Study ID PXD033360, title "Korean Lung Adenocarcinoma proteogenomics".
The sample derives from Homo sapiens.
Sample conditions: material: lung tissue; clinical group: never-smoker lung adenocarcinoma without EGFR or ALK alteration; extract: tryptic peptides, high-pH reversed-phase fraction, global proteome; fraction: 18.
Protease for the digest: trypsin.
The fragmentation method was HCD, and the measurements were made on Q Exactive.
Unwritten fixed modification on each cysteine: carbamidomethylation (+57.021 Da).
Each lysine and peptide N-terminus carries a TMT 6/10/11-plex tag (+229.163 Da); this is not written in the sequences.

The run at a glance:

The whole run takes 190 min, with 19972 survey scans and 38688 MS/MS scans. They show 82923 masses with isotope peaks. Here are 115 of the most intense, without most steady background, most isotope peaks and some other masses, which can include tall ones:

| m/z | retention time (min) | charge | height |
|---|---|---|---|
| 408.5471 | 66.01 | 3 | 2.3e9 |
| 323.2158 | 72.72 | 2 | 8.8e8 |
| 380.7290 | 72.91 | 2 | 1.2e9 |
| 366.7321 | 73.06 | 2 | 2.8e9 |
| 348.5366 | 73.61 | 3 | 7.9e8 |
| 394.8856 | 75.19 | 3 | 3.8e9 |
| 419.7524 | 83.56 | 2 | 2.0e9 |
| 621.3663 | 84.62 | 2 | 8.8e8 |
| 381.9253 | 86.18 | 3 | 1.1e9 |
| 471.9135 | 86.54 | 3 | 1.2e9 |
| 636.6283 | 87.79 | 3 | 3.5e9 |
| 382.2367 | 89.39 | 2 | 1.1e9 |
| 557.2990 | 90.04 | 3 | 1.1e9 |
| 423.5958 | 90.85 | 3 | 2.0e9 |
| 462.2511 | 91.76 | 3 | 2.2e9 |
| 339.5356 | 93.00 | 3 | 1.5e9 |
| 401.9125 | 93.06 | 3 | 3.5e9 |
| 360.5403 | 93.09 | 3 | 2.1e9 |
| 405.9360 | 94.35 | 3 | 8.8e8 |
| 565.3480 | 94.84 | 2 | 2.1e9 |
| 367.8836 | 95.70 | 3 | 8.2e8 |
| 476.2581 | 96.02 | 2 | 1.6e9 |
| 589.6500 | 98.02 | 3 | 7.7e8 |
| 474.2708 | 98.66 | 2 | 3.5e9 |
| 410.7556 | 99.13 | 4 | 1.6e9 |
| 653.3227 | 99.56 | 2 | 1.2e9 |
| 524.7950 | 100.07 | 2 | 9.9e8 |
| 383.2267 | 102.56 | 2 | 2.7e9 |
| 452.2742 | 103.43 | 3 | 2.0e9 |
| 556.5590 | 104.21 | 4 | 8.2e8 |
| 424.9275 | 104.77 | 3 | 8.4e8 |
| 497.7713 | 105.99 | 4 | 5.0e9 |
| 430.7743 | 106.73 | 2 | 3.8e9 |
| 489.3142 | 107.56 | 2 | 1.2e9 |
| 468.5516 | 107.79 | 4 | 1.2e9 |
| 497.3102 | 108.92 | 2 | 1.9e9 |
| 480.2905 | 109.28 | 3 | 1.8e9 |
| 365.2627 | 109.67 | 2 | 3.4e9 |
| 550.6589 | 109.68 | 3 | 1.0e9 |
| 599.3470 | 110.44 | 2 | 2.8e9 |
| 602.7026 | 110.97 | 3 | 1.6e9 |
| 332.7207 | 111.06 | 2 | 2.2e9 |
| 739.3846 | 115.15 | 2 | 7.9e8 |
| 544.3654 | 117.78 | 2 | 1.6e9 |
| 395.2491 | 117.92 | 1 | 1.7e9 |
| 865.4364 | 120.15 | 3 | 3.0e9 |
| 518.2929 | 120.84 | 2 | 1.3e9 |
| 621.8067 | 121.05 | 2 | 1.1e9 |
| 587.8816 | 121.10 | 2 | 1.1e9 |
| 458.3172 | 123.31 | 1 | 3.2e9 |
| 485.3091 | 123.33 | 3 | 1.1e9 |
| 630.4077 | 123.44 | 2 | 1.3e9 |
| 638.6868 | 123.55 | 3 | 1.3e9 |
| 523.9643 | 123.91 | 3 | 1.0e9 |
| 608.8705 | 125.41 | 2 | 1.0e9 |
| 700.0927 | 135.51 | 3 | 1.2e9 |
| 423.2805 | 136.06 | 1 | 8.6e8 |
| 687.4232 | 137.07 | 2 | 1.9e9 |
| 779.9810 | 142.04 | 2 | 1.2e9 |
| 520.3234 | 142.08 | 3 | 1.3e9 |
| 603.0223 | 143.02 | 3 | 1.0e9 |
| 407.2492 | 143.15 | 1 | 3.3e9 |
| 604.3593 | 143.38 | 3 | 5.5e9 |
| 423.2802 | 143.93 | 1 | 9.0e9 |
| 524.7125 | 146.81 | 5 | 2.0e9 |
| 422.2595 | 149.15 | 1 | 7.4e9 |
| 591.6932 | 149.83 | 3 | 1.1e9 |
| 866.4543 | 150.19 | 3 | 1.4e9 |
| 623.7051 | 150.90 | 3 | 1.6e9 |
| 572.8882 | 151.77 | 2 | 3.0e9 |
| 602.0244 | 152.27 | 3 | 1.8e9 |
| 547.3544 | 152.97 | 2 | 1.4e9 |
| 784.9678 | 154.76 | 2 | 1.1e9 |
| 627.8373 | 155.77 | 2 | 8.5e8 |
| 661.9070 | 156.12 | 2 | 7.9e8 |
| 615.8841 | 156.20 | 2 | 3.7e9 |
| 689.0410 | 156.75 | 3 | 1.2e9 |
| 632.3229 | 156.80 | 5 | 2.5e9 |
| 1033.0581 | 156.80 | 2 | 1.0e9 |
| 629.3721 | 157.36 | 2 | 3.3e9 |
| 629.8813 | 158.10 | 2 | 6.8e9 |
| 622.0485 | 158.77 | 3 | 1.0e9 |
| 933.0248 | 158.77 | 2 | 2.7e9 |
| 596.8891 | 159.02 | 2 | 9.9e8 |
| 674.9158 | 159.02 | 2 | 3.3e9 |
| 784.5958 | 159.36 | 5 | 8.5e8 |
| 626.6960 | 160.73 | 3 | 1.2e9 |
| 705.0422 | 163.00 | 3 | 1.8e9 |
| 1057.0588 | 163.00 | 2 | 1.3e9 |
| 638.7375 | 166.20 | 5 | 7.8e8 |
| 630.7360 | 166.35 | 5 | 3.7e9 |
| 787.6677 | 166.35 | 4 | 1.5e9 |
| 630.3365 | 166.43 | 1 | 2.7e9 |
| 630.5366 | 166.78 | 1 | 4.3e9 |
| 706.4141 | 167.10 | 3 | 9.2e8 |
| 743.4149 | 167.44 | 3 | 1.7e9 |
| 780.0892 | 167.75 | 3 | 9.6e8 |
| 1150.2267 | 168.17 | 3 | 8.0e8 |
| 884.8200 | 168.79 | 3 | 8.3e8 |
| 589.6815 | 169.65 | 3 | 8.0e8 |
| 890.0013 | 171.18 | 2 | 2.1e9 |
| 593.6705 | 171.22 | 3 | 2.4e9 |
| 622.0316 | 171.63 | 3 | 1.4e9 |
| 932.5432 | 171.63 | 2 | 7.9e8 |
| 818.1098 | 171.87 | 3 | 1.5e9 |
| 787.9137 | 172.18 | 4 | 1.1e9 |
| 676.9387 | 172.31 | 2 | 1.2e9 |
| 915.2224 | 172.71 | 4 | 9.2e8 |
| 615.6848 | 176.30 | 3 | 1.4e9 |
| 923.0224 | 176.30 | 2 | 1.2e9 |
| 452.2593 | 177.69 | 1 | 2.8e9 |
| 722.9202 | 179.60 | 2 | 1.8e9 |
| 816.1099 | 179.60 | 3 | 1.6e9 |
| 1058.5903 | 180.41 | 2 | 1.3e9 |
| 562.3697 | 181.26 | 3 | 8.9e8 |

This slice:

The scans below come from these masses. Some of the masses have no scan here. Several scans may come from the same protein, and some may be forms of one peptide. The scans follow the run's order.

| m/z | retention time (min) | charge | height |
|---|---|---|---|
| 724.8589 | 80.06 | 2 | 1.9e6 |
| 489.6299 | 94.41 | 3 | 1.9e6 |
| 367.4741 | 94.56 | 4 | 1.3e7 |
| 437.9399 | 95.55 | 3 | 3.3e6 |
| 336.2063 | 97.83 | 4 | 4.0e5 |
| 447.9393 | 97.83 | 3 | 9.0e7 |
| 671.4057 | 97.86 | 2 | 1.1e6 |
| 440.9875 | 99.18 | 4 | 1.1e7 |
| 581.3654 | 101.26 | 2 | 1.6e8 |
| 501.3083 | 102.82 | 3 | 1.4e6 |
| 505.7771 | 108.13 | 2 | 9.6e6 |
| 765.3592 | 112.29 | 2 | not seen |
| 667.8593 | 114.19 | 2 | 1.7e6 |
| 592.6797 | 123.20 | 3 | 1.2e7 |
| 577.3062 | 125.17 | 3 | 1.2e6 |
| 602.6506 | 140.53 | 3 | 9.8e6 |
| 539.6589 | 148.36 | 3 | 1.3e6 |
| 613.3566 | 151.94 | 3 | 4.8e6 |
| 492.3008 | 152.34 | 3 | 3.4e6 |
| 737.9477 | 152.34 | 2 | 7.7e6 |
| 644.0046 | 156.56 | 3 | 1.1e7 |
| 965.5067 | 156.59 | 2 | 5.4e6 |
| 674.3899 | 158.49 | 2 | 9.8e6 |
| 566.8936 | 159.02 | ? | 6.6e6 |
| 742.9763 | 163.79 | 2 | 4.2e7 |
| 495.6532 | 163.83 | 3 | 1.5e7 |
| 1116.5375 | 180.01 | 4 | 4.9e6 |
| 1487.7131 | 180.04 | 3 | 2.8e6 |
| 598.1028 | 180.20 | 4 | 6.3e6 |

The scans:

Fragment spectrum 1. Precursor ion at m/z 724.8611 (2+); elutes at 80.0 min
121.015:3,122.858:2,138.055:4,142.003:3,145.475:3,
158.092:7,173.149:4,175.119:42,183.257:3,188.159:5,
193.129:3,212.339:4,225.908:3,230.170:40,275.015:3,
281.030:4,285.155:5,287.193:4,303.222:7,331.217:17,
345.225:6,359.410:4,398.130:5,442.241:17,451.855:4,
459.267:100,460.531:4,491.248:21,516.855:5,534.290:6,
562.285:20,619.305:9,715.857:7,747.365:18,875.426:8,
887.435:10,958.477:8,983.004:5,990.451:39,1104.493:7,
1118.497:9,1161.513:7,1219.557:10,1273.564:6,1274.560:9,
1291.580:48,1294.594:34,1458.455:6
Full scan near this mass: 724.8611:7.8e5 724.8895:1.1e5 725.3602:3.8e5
Sequence: TCAGQQDNGIR
ID confidence: 99%
Also possible: none found
Protein: Cartilage intermediate layer protein 1 (CILP, O75339)
Peak labels: 175.119 [y1], 345.225 [y3], 459.267 [y4], 887.435 [y8], 958.477 [y9], 1118.497 [y10], 331.217 [b1], 491.248 [b2], 562.285 [b3], 619.305 [b4], 747.365 [b5], 875.426 [b6], 990.451 [b7], 1104.493 [b8], 1161.513 [b9], 158.092 [y1-17], 442.241 [y4-17], 303.222 [a1], 534.290 [a3], 715.857 [precursor-18^2], 285.155 [int. NGI], 230.170 [tag ion]

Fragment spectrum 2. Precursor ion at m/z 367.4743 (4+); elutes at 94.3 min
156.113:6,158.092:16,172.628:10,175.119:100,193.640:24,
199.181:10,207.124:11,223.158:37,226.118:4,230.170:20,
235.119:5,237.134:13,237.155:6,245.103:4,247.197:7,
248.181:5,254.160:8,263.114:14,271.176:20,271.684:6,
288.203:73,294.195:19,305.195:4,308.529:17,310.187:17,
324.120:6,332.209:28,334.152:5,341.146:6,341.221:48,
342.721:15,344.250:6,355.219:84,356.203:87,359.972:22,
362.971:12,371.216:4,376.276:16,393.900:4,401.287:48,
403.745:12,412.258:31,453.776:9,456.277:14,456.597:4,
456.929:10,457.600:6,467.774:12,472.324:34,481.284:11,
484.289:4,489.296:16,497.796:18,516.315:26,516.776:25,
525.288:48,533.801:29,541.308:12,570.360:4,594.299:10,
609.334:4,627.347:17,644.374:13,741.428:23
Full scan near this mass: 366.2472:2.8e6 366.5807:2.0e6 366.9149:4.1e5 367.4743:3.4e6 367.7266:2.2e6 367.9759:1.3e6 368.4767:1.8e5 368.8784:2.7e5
Sequence: RSPRPQDLIR
ID confidence: 99%
Also possible: none found
Protein: Signal recognition particle subunit SRP68 (SRP68, Q9UHB9)
Peak labels: 175.119 [y1], 288.203 [y2], 401.287 [y3], 516.315 [y4], 644.374 [y5], 741.428 [y6], 371.216 [y6^2], 497.796 [y8^2], 541.308 [y9^2], 193.640 [b1^2], 237.155 [b2^2], 570.360 [b3], 412.258 [b5^2], 533.801 [b7^2], 356.203 [b7^3], 393.900 [b8^3], 158.092 [y1-17], 271.176 [y2-17], 627.347 [y5-17], 456.277 [b2-17], 355.219 [b4-17^2], 403.745 [b5-17^2], 467.774 [b6-17^2], 525.288 [b7-17^2], 362.971 [precursor-18^4], 226.118 [int. PQ], 254.160 [int. PR], 341.146 [int. PQD], 594.299 [int. PRPQD], 230.170 [tag ion]

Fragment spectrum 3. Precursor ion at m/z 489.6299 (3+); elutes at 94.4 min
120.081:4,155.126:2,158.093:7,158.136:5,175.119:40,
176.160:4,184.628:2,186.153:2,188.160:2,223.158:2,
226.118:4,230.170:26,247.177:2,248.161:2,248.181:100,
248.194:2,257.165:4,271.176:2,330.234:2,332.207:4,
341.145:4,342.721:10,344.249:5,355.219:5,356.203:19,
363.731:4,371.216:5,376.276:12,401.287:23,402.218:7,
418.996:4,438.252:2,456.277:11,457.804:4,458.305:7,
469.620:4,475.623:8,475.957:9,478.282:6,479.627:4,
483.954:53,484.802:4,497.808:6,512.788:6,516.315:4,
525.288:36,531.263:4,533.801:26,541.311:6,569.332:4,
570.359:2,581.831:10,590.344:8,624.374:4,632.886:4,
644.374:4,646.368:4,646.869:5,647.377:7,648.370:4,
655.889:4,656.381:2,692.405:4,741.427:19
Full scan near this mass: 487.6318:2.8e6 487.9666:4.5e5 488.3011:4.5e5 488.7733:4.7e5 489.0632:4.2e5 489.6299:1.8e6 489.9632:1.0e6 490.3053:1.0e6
Same neutral mass as scan 2, in a different charge state and at about the same time. Shared peaks include that scan's b7^2, y1, y3, y4, y5, y6, y6^2 and y9^2.
Sequence: RSPRPQDLIR
ID confidence: 99%
Also possible: none found
Protein: Signal recognition particle subunit SRP68 (SRP68, Q9UHB9)
Peak labels: 175.119 [y1], 401.287 [y3], 516.315 [y4], 644.374 [y5], 741.427 [y6], 371.216 [y6^2], 541.311 [y9^2], 570.359 [b3], 363.731 [b4^2], 533.801 [b7^2], 590.344 [b8^2], 158.093 [y1-17], 271.176 [y2-17], 456.277 [b2-17], 355.219 [b4-17^2], 525.288 [b7-17^2], 581.831 [b8-17^2], 483.954 [precursor-17^3], 226.118 [int. PQ], 341.145 [int. PQD], 230.170 [tag ion]

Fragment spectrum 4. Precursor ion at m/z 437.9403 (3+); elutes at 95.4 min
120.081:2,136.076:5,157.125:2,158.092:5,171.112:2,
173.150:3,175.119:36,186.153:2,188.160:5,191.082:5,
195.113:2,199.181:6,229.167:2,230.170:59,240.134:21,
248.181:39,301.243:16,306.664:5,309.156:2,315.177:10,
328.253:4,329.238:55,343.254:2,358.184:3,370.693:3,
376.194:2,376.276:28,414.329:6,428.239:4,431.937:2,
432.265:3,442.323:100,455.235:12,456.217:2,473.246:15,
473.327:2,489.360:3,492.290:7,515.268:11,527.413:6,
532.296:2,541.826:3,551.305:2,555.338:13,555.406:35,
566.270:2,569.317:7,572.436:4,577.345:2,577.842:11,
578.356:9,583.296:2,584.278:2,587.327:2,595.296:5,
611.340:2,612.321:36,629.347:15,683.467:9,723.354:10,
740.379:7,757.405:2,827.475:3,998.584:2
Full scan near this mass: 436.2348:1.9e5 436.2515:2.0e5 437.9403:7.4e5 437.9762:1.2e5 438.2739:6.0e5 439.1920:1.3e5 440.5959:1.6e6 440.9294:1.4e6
Sequence: VLIQPSNRR
ID confidence: 99%
Also possible: none found
Protein: Alpha-aminoadipic semialdehyde synthase, mitochondrial (AASS, Q9UDR5)
Peak labels: 175.119 [y1], 532.296 [y4], 629.347 [y5], 315.177 [y5^2], 757.405 [y6], 492.290 [y8^2], 329.238 [b1], 442.323 [b2], 555.406 [b3], 683.467 [b4], 158.092 [y1-17], 428.239 [y3-17], 515.268 [y4-17], 611.340 [y5-18], 612.321 [y5-17], 306.664 [y5-17^2], 740.379 [y6-17], 370.693 [y6-17^2], 301.243 [a1], 414.329 [a2], 527.413 [a3], 431.937 [precursor-18^3], 432.265 [precursor-17^3], 358.184 [int. SNR], 455.235 [int. PSNR], 230.170 [tag ion]

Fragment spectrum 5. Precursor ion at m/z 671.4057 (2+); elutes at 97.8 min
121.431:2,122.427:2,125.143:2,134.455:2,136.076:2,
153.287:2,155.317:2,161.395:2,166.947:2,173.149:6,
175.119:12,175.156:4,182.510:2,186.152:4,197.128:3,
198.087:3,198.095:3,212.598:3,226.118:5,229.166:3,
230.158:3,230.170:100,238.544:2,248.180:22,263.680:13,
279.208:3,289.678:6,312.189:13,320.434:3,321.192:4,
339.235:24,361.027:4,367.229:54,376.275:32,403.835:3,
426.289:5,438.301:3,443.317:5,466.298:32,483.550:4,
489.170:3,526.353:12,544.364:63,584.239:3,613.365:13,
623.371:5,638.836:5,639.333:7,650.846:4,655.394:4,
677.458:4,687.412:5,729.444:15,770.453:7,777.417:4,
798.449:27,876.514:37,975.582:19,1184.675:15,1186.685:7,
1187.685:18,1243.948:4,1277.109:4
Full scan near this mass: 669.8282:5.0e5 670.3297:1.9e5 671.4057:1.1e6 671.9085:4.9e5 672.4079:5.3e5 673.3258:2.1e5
Sequence: HVFGQPAK
ID confidence: 95%
Also possible: none found
Protein: Coronin-1A (CORO1A, P31146)
Peak labels: 376.275 [y1], 544.364 [y3], 729.444 [y5], 876.514 [y6], 975.582 [y7], 367.229 [b1], 466.298 [b2], 613.365 [b3], 798.449 [b5], 526.353 [y3-18], 655.394 [y4-17], 339.235 [a1], 438.301 [a2], 770.453 [a5], 226.118 [int. QP], 230.170 [tag ion]

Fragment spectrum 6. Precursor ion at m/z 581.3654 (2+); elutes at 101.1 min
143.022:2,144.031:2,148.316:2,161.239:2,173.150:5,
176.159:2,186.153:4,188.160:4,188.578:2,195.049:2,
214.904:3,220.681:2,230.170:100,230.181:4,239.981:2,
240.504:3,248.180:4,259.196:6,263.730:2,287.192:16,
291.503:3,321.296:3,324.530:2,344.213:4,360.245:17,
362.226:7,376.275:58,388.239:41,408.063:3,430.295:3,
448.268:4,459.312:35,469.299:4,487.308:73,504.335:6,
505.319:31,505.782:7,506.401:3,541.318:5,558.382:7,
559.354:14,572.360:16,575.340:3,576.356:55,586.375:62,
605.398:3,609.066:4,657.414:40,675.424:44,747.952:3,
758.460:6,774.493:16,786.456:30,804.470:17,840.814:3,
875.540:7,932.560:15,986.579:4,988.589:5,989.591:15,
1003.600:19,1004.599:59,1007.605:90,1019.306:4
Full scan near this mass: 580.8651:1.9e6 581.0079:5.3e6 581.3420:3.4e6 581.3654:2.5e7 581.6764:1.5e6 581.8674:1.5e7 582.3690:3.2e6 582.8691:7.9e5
Sequence: GTVVAEK
ID confidence: 99%
Also possible: none found
Protein: Coronin-1A (CORO1A, P31146)
Peak labels: 376.275 [y1], 505.319 [y2], 576.356 [y3], 675.424 [y4], 774.493 [y5], 875.540 [y6], 287.192 [b1], 388.239 [b2], 487.308 [b3], 586.375 [b4], 657.414 [b5], 786.456 [b6], 469.299 [b3-18], 259.196 [a1], 360.245 [a2], 459.312 [a3], 558.382 [a4], 758.460 [a6], 572.360 [precursor-18^2], 230.170 [tag ion]

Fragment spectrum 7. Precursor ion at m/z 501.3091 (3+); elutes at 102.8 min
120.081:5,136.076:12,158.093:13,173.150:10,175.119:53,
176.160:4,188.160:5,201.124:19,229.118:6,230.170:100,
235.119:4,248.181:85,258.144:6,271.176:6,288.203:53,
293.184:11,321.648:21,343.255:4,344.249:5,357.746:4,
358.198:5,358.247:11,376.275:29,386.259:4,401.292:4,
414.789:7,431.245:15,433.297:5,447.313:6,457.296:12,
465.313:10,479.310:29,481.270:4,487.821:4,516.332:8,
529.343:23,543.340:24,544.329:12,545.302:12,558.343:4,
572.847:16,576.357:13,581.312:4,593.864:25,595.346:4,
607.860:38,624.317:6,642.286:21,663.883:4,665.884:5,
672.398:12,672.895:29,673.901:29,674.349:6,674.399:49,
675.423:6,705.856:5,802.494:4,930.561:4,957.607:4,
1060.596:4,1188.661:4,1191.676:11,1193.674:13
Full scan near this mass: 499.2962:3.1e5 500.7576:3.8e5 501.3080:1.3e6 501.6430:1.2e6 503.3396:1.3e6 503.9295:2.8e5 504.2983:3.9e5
Sequence: QKIEQELR
ID confidence: 99%
Also possible: none found
Protein: Integrator complex subunit 11 (INTS11, Q5TA45)
Peak labels: 175.119 [y1], 288.203 [y2], 545.302 [y4], 674.349 [y5], 572.847 [y7^2], 358.247 [b2^2], 414.789 [b3^2], 957.607 [b4], 479.310 [b4^2], 543.340 [b5^2], 607.860 [b6^2], 158.093 [y1-17], 271.176 [y2-17], 230.170 [tag ion]

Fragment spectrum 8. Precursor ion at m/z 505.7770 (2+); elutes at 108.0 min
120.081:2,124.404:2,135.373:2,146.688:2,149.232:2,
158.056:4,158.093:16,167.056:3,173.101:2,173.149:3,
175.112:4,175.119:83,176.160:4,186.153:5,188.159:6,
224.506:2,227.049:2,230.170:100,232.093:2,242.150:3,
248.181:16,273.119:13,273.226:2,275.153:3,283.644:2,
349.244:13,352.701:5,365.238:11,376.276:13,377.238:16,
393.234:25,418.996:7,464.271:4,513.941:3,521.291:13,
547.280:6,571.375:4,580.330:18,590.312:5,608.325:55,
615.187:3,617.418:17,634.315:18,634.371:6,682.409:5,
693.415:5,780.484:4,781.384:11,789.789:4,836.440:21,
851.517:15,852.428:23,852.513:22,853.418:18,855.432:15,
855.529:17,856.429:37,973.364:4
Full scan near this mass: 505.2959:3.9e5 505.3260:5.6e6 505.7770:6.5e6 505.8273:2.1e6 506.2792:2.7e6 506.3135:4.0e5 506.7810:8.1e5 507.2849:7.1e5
Sequence: FSGSLDR
ID confidence: 95%
Also possible: none found
Protein: Isoform 2 of Protocadherin gamma-C5 (PCDHGC5, Q9Y5F6-2)
Peak labels: 175.119 [y1], 547.280 [y5], 634.315 [y6], 377.238 [b1], 464.271 [b2], 521.291 [b3], 608.325 [b4], 836.440 [b6], 158.093 [y1-17], 273.119 [y2-17], 590.312 [b4-18], 349.244 [a1], 580.330 [a4], 232.093 [int. SGS], 120.081 [imm. F], 230.170 [tag ion]

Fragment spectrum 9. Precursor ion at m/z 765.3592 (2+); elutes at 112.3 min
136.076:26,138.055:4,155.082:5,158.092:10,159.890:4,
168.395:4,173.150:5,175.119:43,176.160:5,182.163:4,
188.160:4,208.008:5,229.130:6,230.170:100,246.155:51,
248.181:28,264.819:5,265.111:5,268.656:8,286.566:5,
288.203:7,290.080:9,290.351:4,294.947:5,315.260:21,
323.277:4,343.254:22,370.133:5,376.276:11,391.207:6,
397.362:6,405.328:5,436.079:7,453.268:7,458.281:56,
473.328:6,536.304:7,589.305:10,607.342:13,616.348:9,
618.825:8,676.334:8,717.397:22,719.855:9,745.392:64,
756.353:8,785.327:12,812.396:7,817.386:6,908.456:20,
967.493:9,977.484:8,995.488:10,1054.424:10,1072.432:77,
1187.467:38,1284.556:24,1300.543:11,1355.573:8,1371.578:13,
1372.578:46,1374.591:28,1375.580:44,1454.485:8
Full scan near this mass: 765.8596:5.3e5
Sequence: LDTGEYSCEAR
ID confidence: 99%
Also possible: none found
Protein: Junctional adhesion molecule B (JAM2, P57087)
Peak labels: 175.119 [y1], 246.155 [y2], 785.327 [y6], 1072.432 [y9], 1187.467 [y10], 343.254 [b1], 458.281 [b2], 616.348 [b4], 745.392 [b5], 908.456 [b6], 995.488 [b7], 1284.556 [b9], 158.092 [y1-17], 229.130 [y2-17], 1054.424 [y9-18], 977.484 [b7-18], 315.260 [a1], 717.397 [a5], 967.493 [a7], 756.353 [precursor-18^2], 290.080 [int. CE], 136.076 [imm. Y], 230.170 [tag ion]

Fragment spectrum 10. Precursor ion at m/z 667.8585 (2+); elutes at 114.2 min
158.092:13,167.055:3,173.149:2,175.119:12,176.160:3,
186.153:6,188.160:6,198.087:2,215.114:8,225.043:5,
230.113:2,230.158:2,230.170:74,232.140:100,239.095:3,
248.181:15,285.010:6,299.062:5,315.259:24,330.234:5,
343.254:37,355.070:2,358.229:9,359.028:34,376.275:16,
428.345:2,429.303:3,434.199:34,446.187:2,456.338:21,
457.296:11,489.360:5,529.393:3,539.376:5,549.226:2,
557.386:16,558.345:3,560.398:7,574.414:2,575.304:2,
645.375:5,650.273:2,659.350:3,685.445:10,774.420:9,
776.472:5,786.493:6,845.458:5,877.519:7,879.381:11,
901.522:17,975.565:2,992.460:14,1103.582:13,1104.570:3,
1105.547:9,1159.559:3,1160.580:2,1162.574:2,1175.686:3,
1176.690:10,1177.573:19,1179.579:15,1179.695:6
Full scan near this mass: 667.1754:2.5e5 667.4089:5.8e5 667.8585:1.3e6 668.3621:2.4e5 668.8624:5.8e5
Sequence: LLTQTDSDGR
ID confidence: 99%
Also possible: none found
Protein: Cartilage intermediate layer protein 1 (CILP, O75339)
Peak labels: 175.119 [y1], 232.140 [y2], 434.199 [y4], 549.226 [y5], 650.273 [y6], 879.381 [y8], 992.460 [y9], 343.254 [b1], 456.338 [b2], 557.386 [b3], 685.445 [b4], 786.493 [b5], 901.522 [b6], 1103.582 [b8], 158.092 [y1-17], 215.114 [y2-17], 539.376 [b3-18], 315.259 [a1], 428.345 [a2], 529.393 [a3], 659.350 [precursor-17^2], 230.113 [int. TQ], 446.187 [int. TQTD], 230.170 [tag ion]

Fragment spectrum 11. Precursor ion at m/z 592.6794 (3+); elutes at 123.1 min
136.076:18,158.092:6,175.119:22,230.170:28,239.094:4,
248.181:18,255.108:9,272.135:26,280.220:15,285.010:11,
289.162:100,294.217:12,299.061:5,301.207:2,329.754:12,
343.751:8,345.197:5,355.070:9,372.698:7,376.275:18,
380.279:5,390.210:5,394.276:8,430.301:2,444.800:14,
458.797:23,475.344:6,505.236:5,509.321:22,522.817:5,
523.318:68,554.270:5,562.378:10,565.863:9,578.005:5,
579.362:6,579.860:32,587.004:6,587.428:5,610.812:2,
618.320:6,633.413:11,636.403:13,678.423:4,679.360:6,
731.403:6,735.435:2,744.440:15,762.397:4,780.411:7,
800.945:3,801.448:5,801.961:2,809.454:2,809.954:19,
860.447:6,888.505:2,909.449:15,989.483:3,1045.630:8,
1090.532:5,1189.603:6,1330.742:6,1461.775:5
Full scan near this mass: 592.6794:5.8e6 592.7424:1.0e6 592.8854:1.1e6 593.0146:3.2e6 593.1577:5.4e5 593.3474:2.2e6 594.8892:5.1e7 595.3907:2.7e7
Sequence: KVTEELLTDNR
ID confidence: 99%
Also possible: none found
Protein: Signal recognition particle subunit SRP68 (SRP68, Q9UHB9)
Peak labels: 175.119 [y1], 289.162 [y2], 505.236 [y4], 618.320 [y5], 731.403 [y6], 860.447 [y7], 989.483 [y8], 1090.532 [y9], 1189.603 [y10], 587.428 [b1], 294.217 [b1^2], 343.751 [b2^2], 394.276 [b3^2], 458.797 [b4^2], 1045.630 [b5], 523.318 [b5^2], 579.860 [b6^2], 636.403 [b7^2], 744.440 [b9^2], 158.092 [y1-17], 272.135 [y2-17], 735.435 [b9-18^2], 587.004 [precursor-17^3], 230.170 [tag ion]

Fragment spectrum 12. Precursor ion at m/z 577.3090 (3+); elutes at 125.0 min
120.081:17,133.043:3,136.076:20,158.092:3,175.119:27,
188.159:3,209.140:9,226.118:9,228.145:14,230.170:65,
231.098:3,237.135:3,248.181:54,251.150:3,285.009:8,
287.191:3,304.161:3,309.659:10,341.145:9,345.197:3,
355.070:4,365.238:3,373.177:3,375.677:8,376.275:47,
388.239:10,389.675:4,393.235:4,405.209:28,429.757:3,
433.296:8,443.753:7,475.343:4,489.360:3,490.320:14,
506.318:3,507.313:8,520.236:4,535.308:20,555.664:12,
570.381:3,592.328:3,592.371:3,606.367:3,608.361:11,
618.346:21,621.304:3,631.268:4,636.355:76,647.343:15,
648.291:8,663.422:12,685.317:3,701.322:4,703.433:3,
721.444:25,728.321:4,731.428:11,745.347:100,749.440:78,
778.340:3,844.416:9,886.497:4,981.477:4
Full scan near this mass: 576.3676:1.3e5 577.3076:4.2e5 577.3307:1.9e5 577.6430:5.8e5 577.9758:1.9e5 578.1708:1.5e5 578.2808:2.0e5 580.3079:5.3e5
Sequence: GTFTLHVPQDTER
ID confidence: 99%
Also possible: none found
Protein: Cartilage intermediate layer protein 1 (CILP, O75339)
Peak labels: 175.119 [y1], 304.161 [y2], 405.209 [y3], 520.236 [y4], 648.291 [y5], 745.347 [y6], 373.177 [y6^2], 844.416 [y7], 981.477 [y8], 287.191 [b1], 388.239 [b2], 535.308 [b3], 636.355 [b4], 749.440 [b5], 886.497 [b6], 443.753 [b6^2], 158.092 [y1-17], 631.268 [y5-17], 728.321 [y6-17], 618.346 [b4-18], 731.428 [b5-18], 507.313 [a3], 608.361 [a4], 721.444 [a5], 209.140 [int. HV-28], 226.118 [int. PQ], 231.098 [int. TE], 237.135 [int. HV], 251.150 [int. LH], 341.145 [int. PQD], 120.081 [imm. F], 230.170 [tag ion]

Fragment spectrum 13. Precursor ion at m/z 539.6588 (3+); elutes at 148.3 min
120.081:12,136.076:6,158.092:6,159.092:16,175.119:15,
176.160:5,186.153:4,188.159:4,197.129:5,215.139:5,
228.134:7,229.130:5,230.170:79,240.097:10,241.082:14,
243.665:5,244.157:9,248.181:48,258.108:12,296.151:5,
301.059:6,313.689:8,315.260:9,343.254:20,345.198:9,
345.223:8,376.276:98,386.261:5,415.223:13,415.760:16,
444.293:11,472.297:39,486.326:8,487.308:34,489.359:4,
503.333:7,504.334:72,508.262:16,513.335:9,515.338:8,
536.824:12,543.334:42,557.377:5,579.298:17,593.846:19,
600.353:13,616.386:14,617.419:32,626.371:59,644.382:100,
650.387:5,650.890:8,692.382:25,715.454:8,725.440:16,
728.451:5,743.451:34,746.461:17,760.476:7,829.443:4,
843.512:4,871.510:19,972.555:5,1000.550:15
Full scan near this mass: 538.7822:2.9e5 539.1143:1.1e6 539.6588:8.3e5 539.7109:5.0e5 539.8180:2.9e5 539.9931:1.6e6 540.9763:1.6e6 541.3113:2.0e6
Sequence: LQ[+0.9840]ATVQELQK
ID confidence: 99%
Also possible: none found
Protein: Coronin-1A (CORO1A, P31146)
Peak labels: 376.276 [y1], 504.334 [y2], 617.419 [y3], 746.461 [y4], 343.254 [b1], 472.297 [b2], 543.334 [b3], 644.382 [b4], 743.451 [b5], 871.510 [b6], 1000.550 [b7], 486.326 [y2-18], 487.308 [y2-17], 244.157 [y2-17^2], 728.451 [y4-18], 626.371 [b4-18], 725.440 [b5-18], 315.260 [a1], 515.338 [a3], 616.386 [a4], 715.454 [a5], 843.512 [a6], 972.555 [a7], 228.134 [int. VQ], 240.097 [int. QE-18], 258.108 [int. QE], 230.170 [tag ion]

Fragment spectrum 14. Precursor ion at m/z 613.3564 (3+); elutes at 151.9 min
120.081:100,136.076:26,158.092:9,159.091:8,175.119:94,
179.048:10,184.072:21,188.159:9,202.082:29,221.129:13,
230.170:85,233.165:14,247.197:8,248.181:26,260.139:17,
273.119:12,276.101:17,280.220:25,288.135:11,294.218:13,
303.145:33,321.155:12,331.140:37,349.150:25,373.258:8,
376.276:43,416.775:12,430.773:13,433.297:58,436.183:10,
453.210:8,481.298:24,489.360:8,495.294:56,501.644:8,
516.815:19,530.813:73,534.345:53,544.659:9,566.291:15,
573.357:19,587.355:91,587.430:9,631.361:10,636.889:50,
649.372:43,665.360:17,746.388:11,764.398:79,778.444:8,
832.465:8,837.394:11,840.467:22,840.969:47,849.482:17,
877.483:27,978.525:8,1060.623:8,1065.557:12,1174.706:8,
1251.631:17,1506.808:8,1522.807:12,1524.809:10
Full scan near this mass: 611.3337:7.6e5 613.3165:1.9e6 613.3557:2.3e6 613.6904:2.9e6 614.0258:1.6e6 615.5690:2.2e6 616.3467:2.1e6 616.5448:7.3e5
Sequence: KWSEALVLYDR
ID confidence: 99%
Also possible: none found
Protein: Signal recognition particle subunit SRP68 (SRP68, Q9UHB9)
Peak labels: 175.119 [y1], 453.210 [y3], 566.291 [y4], 665.360 [y5], 778.444 [y6], 849.482 [y7], 978.525 [y8], 1065.557 [y9], 1251.631 [y10], 587.430 [b1], 294.218 [b1^2], 430.773 [b3^2], 495.294 [b4^2], 1060.623 [b5], 530.813 [b5^2], 587.355 [b6^2], 636.889 [b7^2], 158.092 [y1-17], 273.119 [y2-17], 436.183 [y3-17], 136.076 [imm. Y], 159.091 [imm. W], 230.170 [tag ion]

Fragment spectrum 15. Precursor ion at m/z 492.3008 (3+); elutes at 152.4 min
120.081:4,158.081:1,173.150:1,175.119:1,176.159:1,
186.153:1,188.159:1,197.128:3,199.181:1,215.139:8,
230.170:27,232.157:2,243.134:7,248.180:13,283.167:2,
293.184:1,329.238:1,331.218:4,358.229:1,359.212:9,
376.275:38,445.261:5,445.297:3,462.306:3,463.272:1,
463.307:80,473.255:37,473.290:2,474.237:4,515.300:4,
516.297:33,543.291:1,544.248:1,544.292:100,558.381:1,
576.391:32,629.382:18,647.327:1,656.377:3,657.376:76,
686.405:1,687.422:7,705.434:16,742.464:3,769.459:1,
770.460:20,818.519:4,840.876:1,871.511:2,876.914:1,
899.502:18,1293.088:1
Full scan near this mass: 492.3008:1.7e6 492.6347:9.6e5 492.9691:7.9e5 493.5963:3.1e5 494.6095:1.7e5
Sequence: ENALLELSK
ID confidence: 99%
Also possible: none found
Protein: CCR4-NOT transcription complex subunit 9 (CNOT9, Q92600)
Peak labels: 376.275 [y1], 463.307 [y2], 232.157 [y2^2], 576.391 [y3], 705.434 [y4], 818.519 [y5], 359.212 [b1], 473.255 [b2], 544.292 [b3], 657.376 [b4], 770.460 [b5], 899.502 [b6], 445.297 [y2-18], 558.381 [y3-18], 687.422 [y4-18], 331.218 [a1], 445.261 [a2], 516.297 [a3], 629.382 [a4], 742.464 [a5], 871.511 [a6], 215.139 [int. LE-28], 243.134 [int. LE], 230.170 [tag ion]

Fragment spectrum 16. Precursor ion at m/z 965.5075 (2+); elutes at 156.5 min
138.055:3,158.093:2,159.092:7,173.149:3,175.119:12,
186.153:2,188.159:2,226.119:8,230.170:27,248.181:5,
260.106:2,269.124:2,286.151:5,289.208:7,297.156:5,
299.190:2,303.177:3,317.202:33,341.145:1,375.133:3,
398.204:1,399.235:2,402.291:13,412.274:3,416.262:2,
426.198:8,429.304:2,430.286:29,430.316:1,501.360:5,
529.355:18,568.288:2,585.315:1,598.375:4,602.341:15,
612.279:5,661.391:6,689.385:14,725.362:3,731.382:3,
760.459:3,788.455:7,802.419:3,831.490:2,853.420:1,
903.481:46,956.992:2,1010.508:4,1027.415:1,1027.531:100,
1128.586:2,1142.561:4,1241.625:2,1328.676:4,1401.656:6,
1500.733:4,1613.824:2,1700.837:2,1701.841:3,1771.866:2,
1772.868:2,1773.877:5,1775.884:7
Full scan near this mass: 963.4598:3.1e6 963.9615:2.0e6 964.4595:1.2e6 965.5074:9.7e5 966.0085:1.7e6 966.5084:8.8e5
Sequence: SIVCVDPQAEWIQR
ID confidence: 99%
Also possible: none found
Protein: C-X-C motif chemokine 13 (CXCL13, O43927)
Peak labels: 175.119 [y1], 303.177 [y2], 416.262 [y3], 602.341 [y4], 731.382 [y5], 802.419 [y6], 1027.531 [y8], 1142.561 [y9], 1241.625 [y10], 1401.656 [y11], 1500.733 [y12], 1613.824 [y13], 317.202 [b1], 430.286 [b2], 529.355 [b3], 689.385 [b4], 788.455 [b5], 903.481 [b6], 1128.586 [b8], 1328.676 [b10], 158.093 [y1-17], 286.151 [y2-17], 399.235 [y3-17], 585.315 [y4-17], 1010.508 [y8-17], 412.274 [b2-18], 289.208 [a1], 402.291 [a2], 501.360 [a3], 661.391 [a4], 760.459 [a5], 956.992 [precursor-17^2], 226.119 [int. PQ], 260.106 [int. VC], 297.156 [int. PQA], 341.145 [int. DPQ], 375.133 [int. CVD], 426.198 [int. PQAE], 612.279 [int. PQAEW], 725.362 [int. PQAEWI], 159.092 [imm. W], 230.170 [tag ion]

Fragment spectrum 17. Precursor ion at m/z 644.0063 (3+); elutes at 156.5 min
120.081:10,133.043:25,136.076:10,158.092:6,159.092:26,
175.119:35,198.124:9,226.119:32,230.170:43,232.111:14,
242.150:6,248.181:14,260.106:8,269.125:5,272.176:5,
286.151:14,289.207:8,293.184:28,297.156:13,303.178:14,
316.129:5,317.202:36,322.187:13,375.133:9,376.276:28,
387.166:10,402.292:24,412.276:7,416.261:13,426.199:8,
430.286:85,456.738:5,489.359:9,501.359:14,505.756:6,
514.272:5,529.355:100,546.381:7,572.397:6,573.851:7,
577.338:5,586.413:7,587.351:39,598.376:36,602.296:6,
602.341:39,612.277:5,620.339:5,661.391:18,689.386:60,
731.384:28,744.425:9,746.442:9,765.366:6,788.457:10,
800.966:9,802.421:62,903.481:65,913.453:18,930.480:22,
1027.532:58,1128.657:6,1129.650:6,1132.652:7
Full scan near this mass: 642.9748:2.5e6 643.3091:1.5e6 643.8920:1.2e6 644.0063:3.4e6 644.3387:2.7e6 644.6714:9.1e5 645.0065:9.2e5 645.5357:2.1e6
The same neutral mass as scan 16, at another charge and at about the same time. Shared peaks include scan 16's b6, y1, y2, y3, y4, y5, y6 and y8.
Sequence: SIVCVDPQAEWIQR
ID confidence: 99%
Also possible: none found
Protein: C-X-C motif chemokine 13 (CXCL13, O43927)
Peak labels: 175.119 [y1], 303.178 [y2], 416.261 [y3], 602.341 [y4], 731.384 [y5], 802.421 [y6], 930.480 [y7], 1027.532 [y8], 514.272 [y8^2], 317.202 [b1], 430.286 [b2], 529.355 [b3], 689.386 [b4], 788.457 [b5], 903.481 [b6], 158.092 [y1-17], 286.151 [y2-17], 913.453 [y7-17], 456.738 [y7-18^2], 505.756 [y8-17^2], 412.276 [b2-18], 289.207 [a1], 402.292 [a2], 501.359 [a3], 661.391 [a4], 198.124 [int. PQ-28], 226.119 [int. PQ], 232.111 [int. VC-28], 242.150 [int. IQ], 260.106 [int. VC], 297.156 [int. PQA], 316.129 [int. EW], 375.133 [int. CVD], 387.166 [int. AEW], 426.199 [int. PQAE], 612.277 [int. PQAEW], 133.043 [imm. C(cam)], 159.092 [imm. W], 230.170 [tag ion]

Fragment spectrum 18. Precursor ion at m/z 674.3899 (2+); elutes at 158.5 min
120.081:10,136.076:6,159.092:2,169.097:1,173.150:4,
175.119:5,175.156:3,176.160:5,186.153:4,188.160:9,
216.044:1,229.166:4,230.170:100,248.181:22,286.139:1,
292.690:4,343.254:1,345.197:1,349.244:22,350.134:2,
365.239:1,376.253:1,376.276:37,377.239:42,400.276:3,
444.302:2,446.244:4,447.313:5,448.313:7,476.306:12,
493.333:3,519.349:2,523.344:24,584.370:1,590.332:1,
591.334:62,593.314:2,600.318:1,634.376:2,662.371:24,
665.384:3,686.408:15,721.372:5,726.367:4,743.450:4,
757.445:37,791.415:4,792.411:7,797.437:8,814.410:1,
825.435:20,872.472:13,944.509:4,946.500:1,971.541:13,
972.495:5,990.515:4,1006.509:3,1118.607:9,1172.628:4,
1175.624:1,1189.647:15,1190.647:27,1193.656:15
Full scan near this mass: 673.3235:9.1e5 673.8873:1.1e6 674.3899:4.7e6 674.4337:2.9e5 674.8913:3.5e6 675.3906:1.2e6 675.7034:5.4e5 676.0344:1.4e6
Sequence: FVDAYFK
ID confidence: 99%
Also possible: none found
Protein: Acetyl-coenzyme A synthetase 2-like, mitochondrial (ACSS1, Q9NUB1)
Peak labels: 376.276 [y1], 523.344 [y2], 686.408 [y3], 757.445 [y4], 872.472 [y5], 971.541 [y6], 377.239 [b1], 476.306 [b2], 591.334 [b3], 662.371 [b4], 825.435 [b5], 972.495 [b6], 349.244 [a1], 448.313 [a2], 634.376 [a4], 797.437 [a5], 944.509 [a6], 665.384 [precursor-18^2], 286.139 [int. VDA], 350.134 [int. DAY], 120.081 [imm. F], 136.076 [imm. Y], 230.170 [tag ion]

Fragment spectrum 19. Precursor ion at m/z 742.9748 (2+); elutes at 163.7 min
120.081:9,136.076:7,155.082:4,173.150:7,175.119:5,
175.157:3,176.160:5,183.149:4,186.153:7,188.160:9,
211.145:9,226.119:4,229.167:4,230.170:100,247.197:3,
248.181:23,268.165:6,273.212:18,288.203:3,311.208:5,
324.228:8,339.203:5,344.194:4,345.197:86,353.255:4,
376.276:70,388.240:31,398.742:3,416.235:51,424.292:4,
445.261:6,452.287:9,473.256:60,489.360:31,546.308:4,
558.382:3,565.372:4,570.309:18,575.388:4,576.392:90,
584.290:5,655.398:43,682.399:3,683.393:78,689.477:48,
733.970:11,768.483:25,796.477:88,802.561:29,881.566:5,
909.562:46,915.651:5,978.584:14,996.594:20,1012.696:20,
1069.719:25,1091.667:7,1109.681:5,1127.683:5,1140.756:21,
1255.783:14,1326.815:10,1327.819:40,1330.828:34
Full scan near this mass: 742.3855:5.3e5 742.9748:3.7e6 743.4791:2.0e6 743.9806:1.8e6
Sequence: DAGPLLISLK
ID confidence: 99%
Also possible: none found
Protein: Coronin-1A (CORO1A, P31146)
Peak labels: 376.276 [y1], 489.360 [y2], 576.392 [y3], 689.477 [y4], 802.561 [y5], 915.651 [y6], 1012.696 [y7], 1069.719 [y8], 1140.756 [y9], 345.197 [b1], 416.235 [b2], 473.256 [b3], 570.309 [b4], 683.393 [b5], 796.477 [b6], 909.562 [b7], 996.594 [b8], 1109.681 [b9], 558.382 [y3-18], 978.584 [b8-18], 1091.667 [b9-18], 388.240 [a2], 445.261 [a3], 655.398 [a5], 768.483 [a6], 881.566 [a7], 733.970 [precursor-18^2], 155.082 [int. GP], 183.149 [int. PL-28], 211.145 [int. PL], 226.119 [int. AGP], 268.165 [int. GPL], 324.228 [int. PLL], 339.203 [int. AGPL], 230.170 [tag ion]

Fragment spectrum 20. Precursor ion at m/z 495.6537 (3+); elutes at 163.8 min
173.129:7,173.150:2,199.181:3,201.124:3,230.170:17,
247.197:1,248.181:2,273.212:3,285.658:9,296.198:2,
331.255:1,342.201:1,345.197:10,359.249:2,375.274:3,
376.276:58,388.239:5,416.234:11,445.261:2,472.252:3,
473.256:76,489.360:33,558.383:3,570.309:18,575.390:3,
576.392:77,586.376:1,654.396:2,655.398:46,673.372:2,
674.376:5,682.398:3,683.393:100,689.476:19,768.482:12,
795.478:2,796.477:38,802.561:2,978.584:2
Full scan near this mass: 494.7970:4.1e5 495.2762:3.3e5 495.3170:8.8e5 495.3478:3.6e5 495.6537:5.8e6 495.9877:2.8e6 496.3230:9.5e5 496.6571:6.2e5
Same neutral mass as scan 19, at another charge and at about the same time. Shared peaks include scan 19's b4, b5, b6, y1, y2, y3, y4 and y5.
Sequence: DAGPLLISLK
ID confidence: 99%
Also possible: none found
Protein: Coronin-1A (CORO1A, P31146)
Peak labels: 376.276 [y1], 489.360 [y2], 576.392 [y3], 689.476 [y4], 802.561 [y5], 345.197 [b1], 416.234 [b2], 473.256 [b3], 570.309 [b4], 683.393 [b5], 796.477 [b6], 359.249 [y1-17], 558.383 [y3-18], 978.584 [b8-18], 388.239 [a2], 445.261 [a3], 655.398 [a5], 768.482 [a6], 173.129 [int. IS-28], 201.124 [int. IS], 230.170 [tag ion]

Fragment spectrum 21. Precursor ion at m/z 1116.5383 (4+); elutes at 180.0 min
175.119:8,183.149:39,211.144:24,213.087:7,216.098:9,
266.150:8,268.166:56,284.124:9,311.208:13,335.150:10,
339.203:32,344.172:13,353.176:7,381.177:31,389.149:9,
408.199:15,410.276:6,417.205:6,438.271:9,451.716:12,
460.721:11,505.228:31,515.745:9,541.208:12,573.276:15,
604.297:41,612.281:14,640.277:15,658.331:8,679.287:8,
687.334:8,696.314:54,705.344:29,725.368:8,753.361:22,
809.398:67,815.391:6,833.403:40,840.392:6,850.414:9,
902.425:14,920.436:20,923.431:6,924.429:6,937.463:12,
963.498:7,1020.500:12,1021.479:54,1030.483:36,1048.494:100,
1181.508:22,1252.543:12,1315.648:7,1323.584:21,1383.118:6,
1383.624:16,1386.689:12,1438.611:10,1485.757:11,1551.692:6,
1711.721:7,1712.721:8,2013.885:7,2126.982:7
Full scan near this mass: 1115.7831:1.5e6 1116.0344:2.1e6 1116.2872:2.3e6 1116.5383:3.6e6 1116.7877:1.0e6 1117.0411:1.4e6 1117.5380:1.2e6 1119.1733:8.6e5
Sequence: CDVTQSQPLGAVPLPPADCVLSTLCLDAACPDLPTYCR selected as M+3
ID confidence: 99%
Also possible: none found
Protein: Nicotinamide N-methyltransferase (NNMT, P40261)
Peak labels: 175.119 [y1], 335.150 [y2], 696.314 [y5], 809.398 [y6], 924.429 [y7], 1021.479 [y8], 1181.508 [y9], 1252.543 [y10], 1323.584 [y11], 1438.611 [y12], 1551.692 [y13], 1711.721 [y14], 1383.118 [y24^2], 505.228 [b2], 604.297 [b3], 705.344 [b4], 833.403 [b5], 920.436 [b6], 1048.494 [b7], 1315.648 [b10], 1386.689 [b11], 1485.757 [b12], 679.287 [y5-17], 687.334 [b4-18], 815.391 [b5-18], 902.425 [b6-18], 1030.483 [b7-18], 1020.500 [a7], 183.149 [int. PL-28], 211.144 [int. PL], 213.087 [int. PD], 216.098 [int. QS], 266.150 [int. PPA], 268.166 [int. PLG], 284.124 [int. PAD], 339.203 [int. QPL], 381.177 [int. PPAD], 389.149 [int. CLD], 438.271 [int. PLGAV], 541.208 [int. PPADC], 640.277 [int. PPADCV], 1383.624 [y24^2 iso1], 1712.721 [y14 iso1]

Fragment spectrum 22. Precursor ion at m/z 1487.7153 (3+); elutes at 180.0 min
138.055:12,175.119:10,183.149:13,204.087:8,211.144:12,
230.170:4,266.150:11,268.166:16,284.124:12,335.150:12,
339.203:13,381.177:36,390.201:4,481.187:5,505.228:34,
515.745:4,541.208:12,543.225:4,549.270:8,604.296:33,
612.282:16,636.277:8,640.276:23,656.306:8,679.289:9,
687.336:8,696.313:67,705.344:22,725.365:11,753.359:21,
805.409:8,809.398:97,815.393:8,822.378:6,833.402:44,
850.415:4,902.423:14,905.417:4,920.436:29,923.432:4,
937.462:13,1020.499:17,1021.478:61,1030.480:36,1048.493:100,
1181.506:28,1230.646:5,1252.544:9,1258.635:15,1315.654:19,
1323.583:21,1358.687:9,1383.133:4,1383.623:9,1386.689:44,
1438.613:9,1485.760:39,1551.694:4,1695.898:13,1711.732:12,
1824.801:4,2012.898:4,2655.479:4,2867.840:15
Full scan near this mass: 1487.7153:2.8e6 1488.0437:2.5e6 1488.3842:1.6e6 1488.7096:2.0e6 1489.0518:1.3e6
Sequence: CDVTQSQPLGAVPLPPADCVLSTLCLDAACPDLPTYCR selected as M+1
ID confidence: 99%
Also possible: none found
Protein: Nicotinamide N-methyltransferase (NNMT, P40261)
Peak labels: 175.119 [y1], 335.150 [y2], 696.313 [y5], 809.398 [y6], 1021.478 [y8], 1181.506 [y9], 1252.544 [y10], 1323.583 [y11], 1438.613 [y12], 1551.694 [y13], 1711.732 [y14], 1824.801 [y15], 2012.898 [y17], 1383.133 [y24^2], 390.201 [b1], 505.228 [b2], 604.296 [b3], 705.344 [b4], 833.402 [b5], 920.436 [b6], 1048.493 [b7], 1258.635 [b9], 1315.654 [b10], 1386.689 [b11], 1485.760 [b12], 1695.898 [b14], 481.187 [y3-17], 679.289 [y5-17], 687.336 [b4-18], 815.393 [b5-18], 902.423 [b6-18], 1030.480 [b7-18], 805.409 [a5], 1020.499 [a7], 1358.687 [a11], 183.149 [int. PL-28], 211.144 [int. PL], 266.150 [int. PPA], 268.166 [int. PLG], 284.124 [int. PAD], 339.203 [int. QPL], 381.177 [int. PPAD], 541.208 [int. PPADC], 543.225 [int. PADCV], 640.276 [int. PPADCV], 656.306 [int. PADCVL], 230.170 [tag ion], 1383.623 [y24^2 iso1]

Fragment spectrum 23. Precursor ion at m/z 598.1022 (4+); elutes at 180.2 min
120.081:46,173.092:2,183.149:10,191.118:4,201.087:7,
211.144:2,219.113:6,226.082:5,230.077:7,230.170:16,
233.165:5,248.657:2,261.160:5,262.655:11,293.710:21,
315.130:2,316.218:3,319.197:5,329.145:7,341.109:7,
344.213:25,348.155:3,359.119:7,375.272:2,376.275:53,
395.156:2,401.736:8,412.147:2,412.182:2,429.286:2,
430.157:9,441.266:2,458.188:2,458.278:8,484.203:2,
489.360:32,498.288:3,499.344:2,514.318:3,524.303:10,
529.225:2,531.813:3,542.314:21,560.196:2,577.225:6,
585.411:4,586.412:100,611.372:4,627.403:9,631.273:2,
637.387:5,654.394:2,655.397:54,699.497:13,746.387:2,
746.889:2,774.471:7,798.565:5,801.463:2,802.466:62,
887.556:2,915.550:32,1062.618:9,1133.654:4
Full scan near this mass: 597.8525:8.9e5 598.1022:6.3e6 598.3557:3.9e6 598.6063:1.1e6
Sequence: NPTLFIFAENDVVIPLK selected as M+1
ID confidence: 85%
Also possible: NPTLFIFAEN[+0.9840]DVVIPLK (10%)
Protein: Carboxymethylenebutenolidase homolog (CMBL, Q96DG6)
Peak labels under the best match: 376.275 [y1], 489.360 [y2], 586.412 [y3], 293.710 [y3^2], 699.497 [y4], 798.565 [y5], 344.213 [b1], 441.266 [b2], 542.314 [b3], 655.397 [b4], 802.466 [b5], 915.550 [b6], 1062.618 [b7], 1133.654 [b8], 524.303 [b3-18], 637.387 [b4-18], 316.218 [a1], 514.318 [a3], 627.403 [a4], 774.471 [a5], 887.556 [a6], 173.092 [int. AE-28], 183.149 [int. IP-28], 191.118 [int. FA-28], 201.087 [int. AE], 211.144 [int. IP], 219.113 [int. FA], 230.077 [int. ND], 233.165 [int. LF-28], 261.160 [int. LF], 315.130 [int. AEN], 329.145 [int. NDV], 341.109 [int. END-18], 348.155 [int. FAE], 359.119 [int. END], 430.157 [int. AEND], 458.188 [int. ENDV], 120.081 [imm. F], 230.170 [tag ion]

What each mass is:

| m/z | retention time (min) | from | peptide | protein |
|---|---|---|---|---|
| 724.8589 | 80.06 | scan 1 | TCAGQQDNGIR | CILP |
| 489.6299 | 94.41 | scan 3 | RSPRPQDLIR | SRP68 |
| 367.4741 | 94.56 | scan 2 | RSPRPQDLIR | SRP68 |
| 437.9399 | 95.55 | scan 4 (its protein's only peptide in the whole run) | VLIQPSNRR | AASS (rests on one peptide) |
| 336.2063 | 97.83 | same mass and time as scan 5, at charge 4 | HVFGQPAK | CORO1A |
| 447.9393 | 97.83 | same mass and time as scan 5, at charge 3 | HVFGQPAK | CORO1A |
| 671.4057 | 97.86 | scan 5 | HVFGQPAK | CORO1A |
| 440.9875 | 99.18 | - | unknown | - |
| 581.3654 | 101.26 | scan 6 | GTVVAEK | CORO1A |
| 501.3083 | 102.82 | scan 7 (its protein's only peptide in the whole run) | QKIEQELR | INTS11 (rests on one peptide) |
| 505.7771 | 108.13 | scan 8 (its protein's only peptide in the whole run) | FSGSLDR | PCDHGC5 (rests on one peptide) |
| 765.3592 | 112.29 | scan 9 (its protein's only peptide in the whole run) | LDTGEYSCEAR | JAM2 (rests on one peptide) |
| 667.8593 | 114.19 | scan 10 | LLTQTDSDGR | CILP |
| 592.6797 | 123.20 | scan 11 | KVTEELLTDNR | SRP68 |
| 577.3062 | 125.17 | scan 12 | GTFTLHVPQDTER | CILP |
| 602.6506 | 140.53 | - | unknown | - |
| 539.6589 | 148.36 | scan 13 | LQ[+0.9840]ATVQELQK | CORO1A |
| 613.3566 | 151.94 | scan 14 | KWSEALVLYDR | SRP68 |
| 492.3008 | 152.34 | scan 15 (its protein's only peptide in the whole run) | ENALLELSK | CNOT9 (rests on one peptide) |
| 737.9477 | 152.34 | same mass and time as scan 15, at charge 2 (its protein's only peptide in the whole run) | ENALLELSK | CNOT9 (rests on one peptide) |
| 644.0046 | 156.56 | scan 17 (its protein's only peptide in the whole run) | SIVCVDPQAEWIQR | CXCL13 (rests on one peptide) |
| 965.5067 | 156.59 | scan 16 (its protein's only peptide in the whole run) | SIVCVDPQAEWIQR | CXCL13 (rests on one peptide) |
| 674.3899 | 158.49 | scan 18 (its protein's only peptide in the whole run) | FVDAYFK | ACSS1 (rests on one peptide) |
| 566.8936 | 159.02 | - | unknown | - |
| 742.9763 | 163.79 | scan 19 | DAGPLLISLK | CORO1A |
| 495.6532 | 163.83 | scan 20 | DAGPLLISLK | CORO1A |
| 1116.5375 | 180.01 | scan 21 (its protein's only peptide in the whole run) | CDVTQSQPLGAVPLPPADCVLSTLCLDAACPDLPTYCR selected as M+3 | NNMT (rests on one peptide) |
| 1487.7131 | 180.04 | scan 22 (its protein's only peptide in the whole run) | CDVTQSQPLGAVPLPPADCVLSTLCLDAACPDLPTYCR selected as M+1 | NNMT (rests on one peptide) |
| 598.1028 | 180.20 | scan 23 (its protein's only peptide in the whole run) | NPTLFIFAENDVVIPLK selected as M+1 | CMBL (rests on one peptide) |

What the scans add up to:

- Scans 1, 10 and 12: 3 peptides of Cartilage intermediate layer protein 1 (CILP, O75339). These scans cover residues 252-261, 436-446 and 524-536 of its 1184 residues.
- Scans 2, 3, 11 and 14: 3 peptides of Signal recognition particle subunit SRP68 (SRP68, Q9UHB9). These scans cover residues 112-122, 417-426 and 478-488 of its 627 residues.
- Scans 5, 6, 13, 19 and 20: 4 peptides of Coronin-1A (CORO1A, P31146). These scans cover residues 13-20, 208-214, 384-393 and 440-449 of its 461 residues.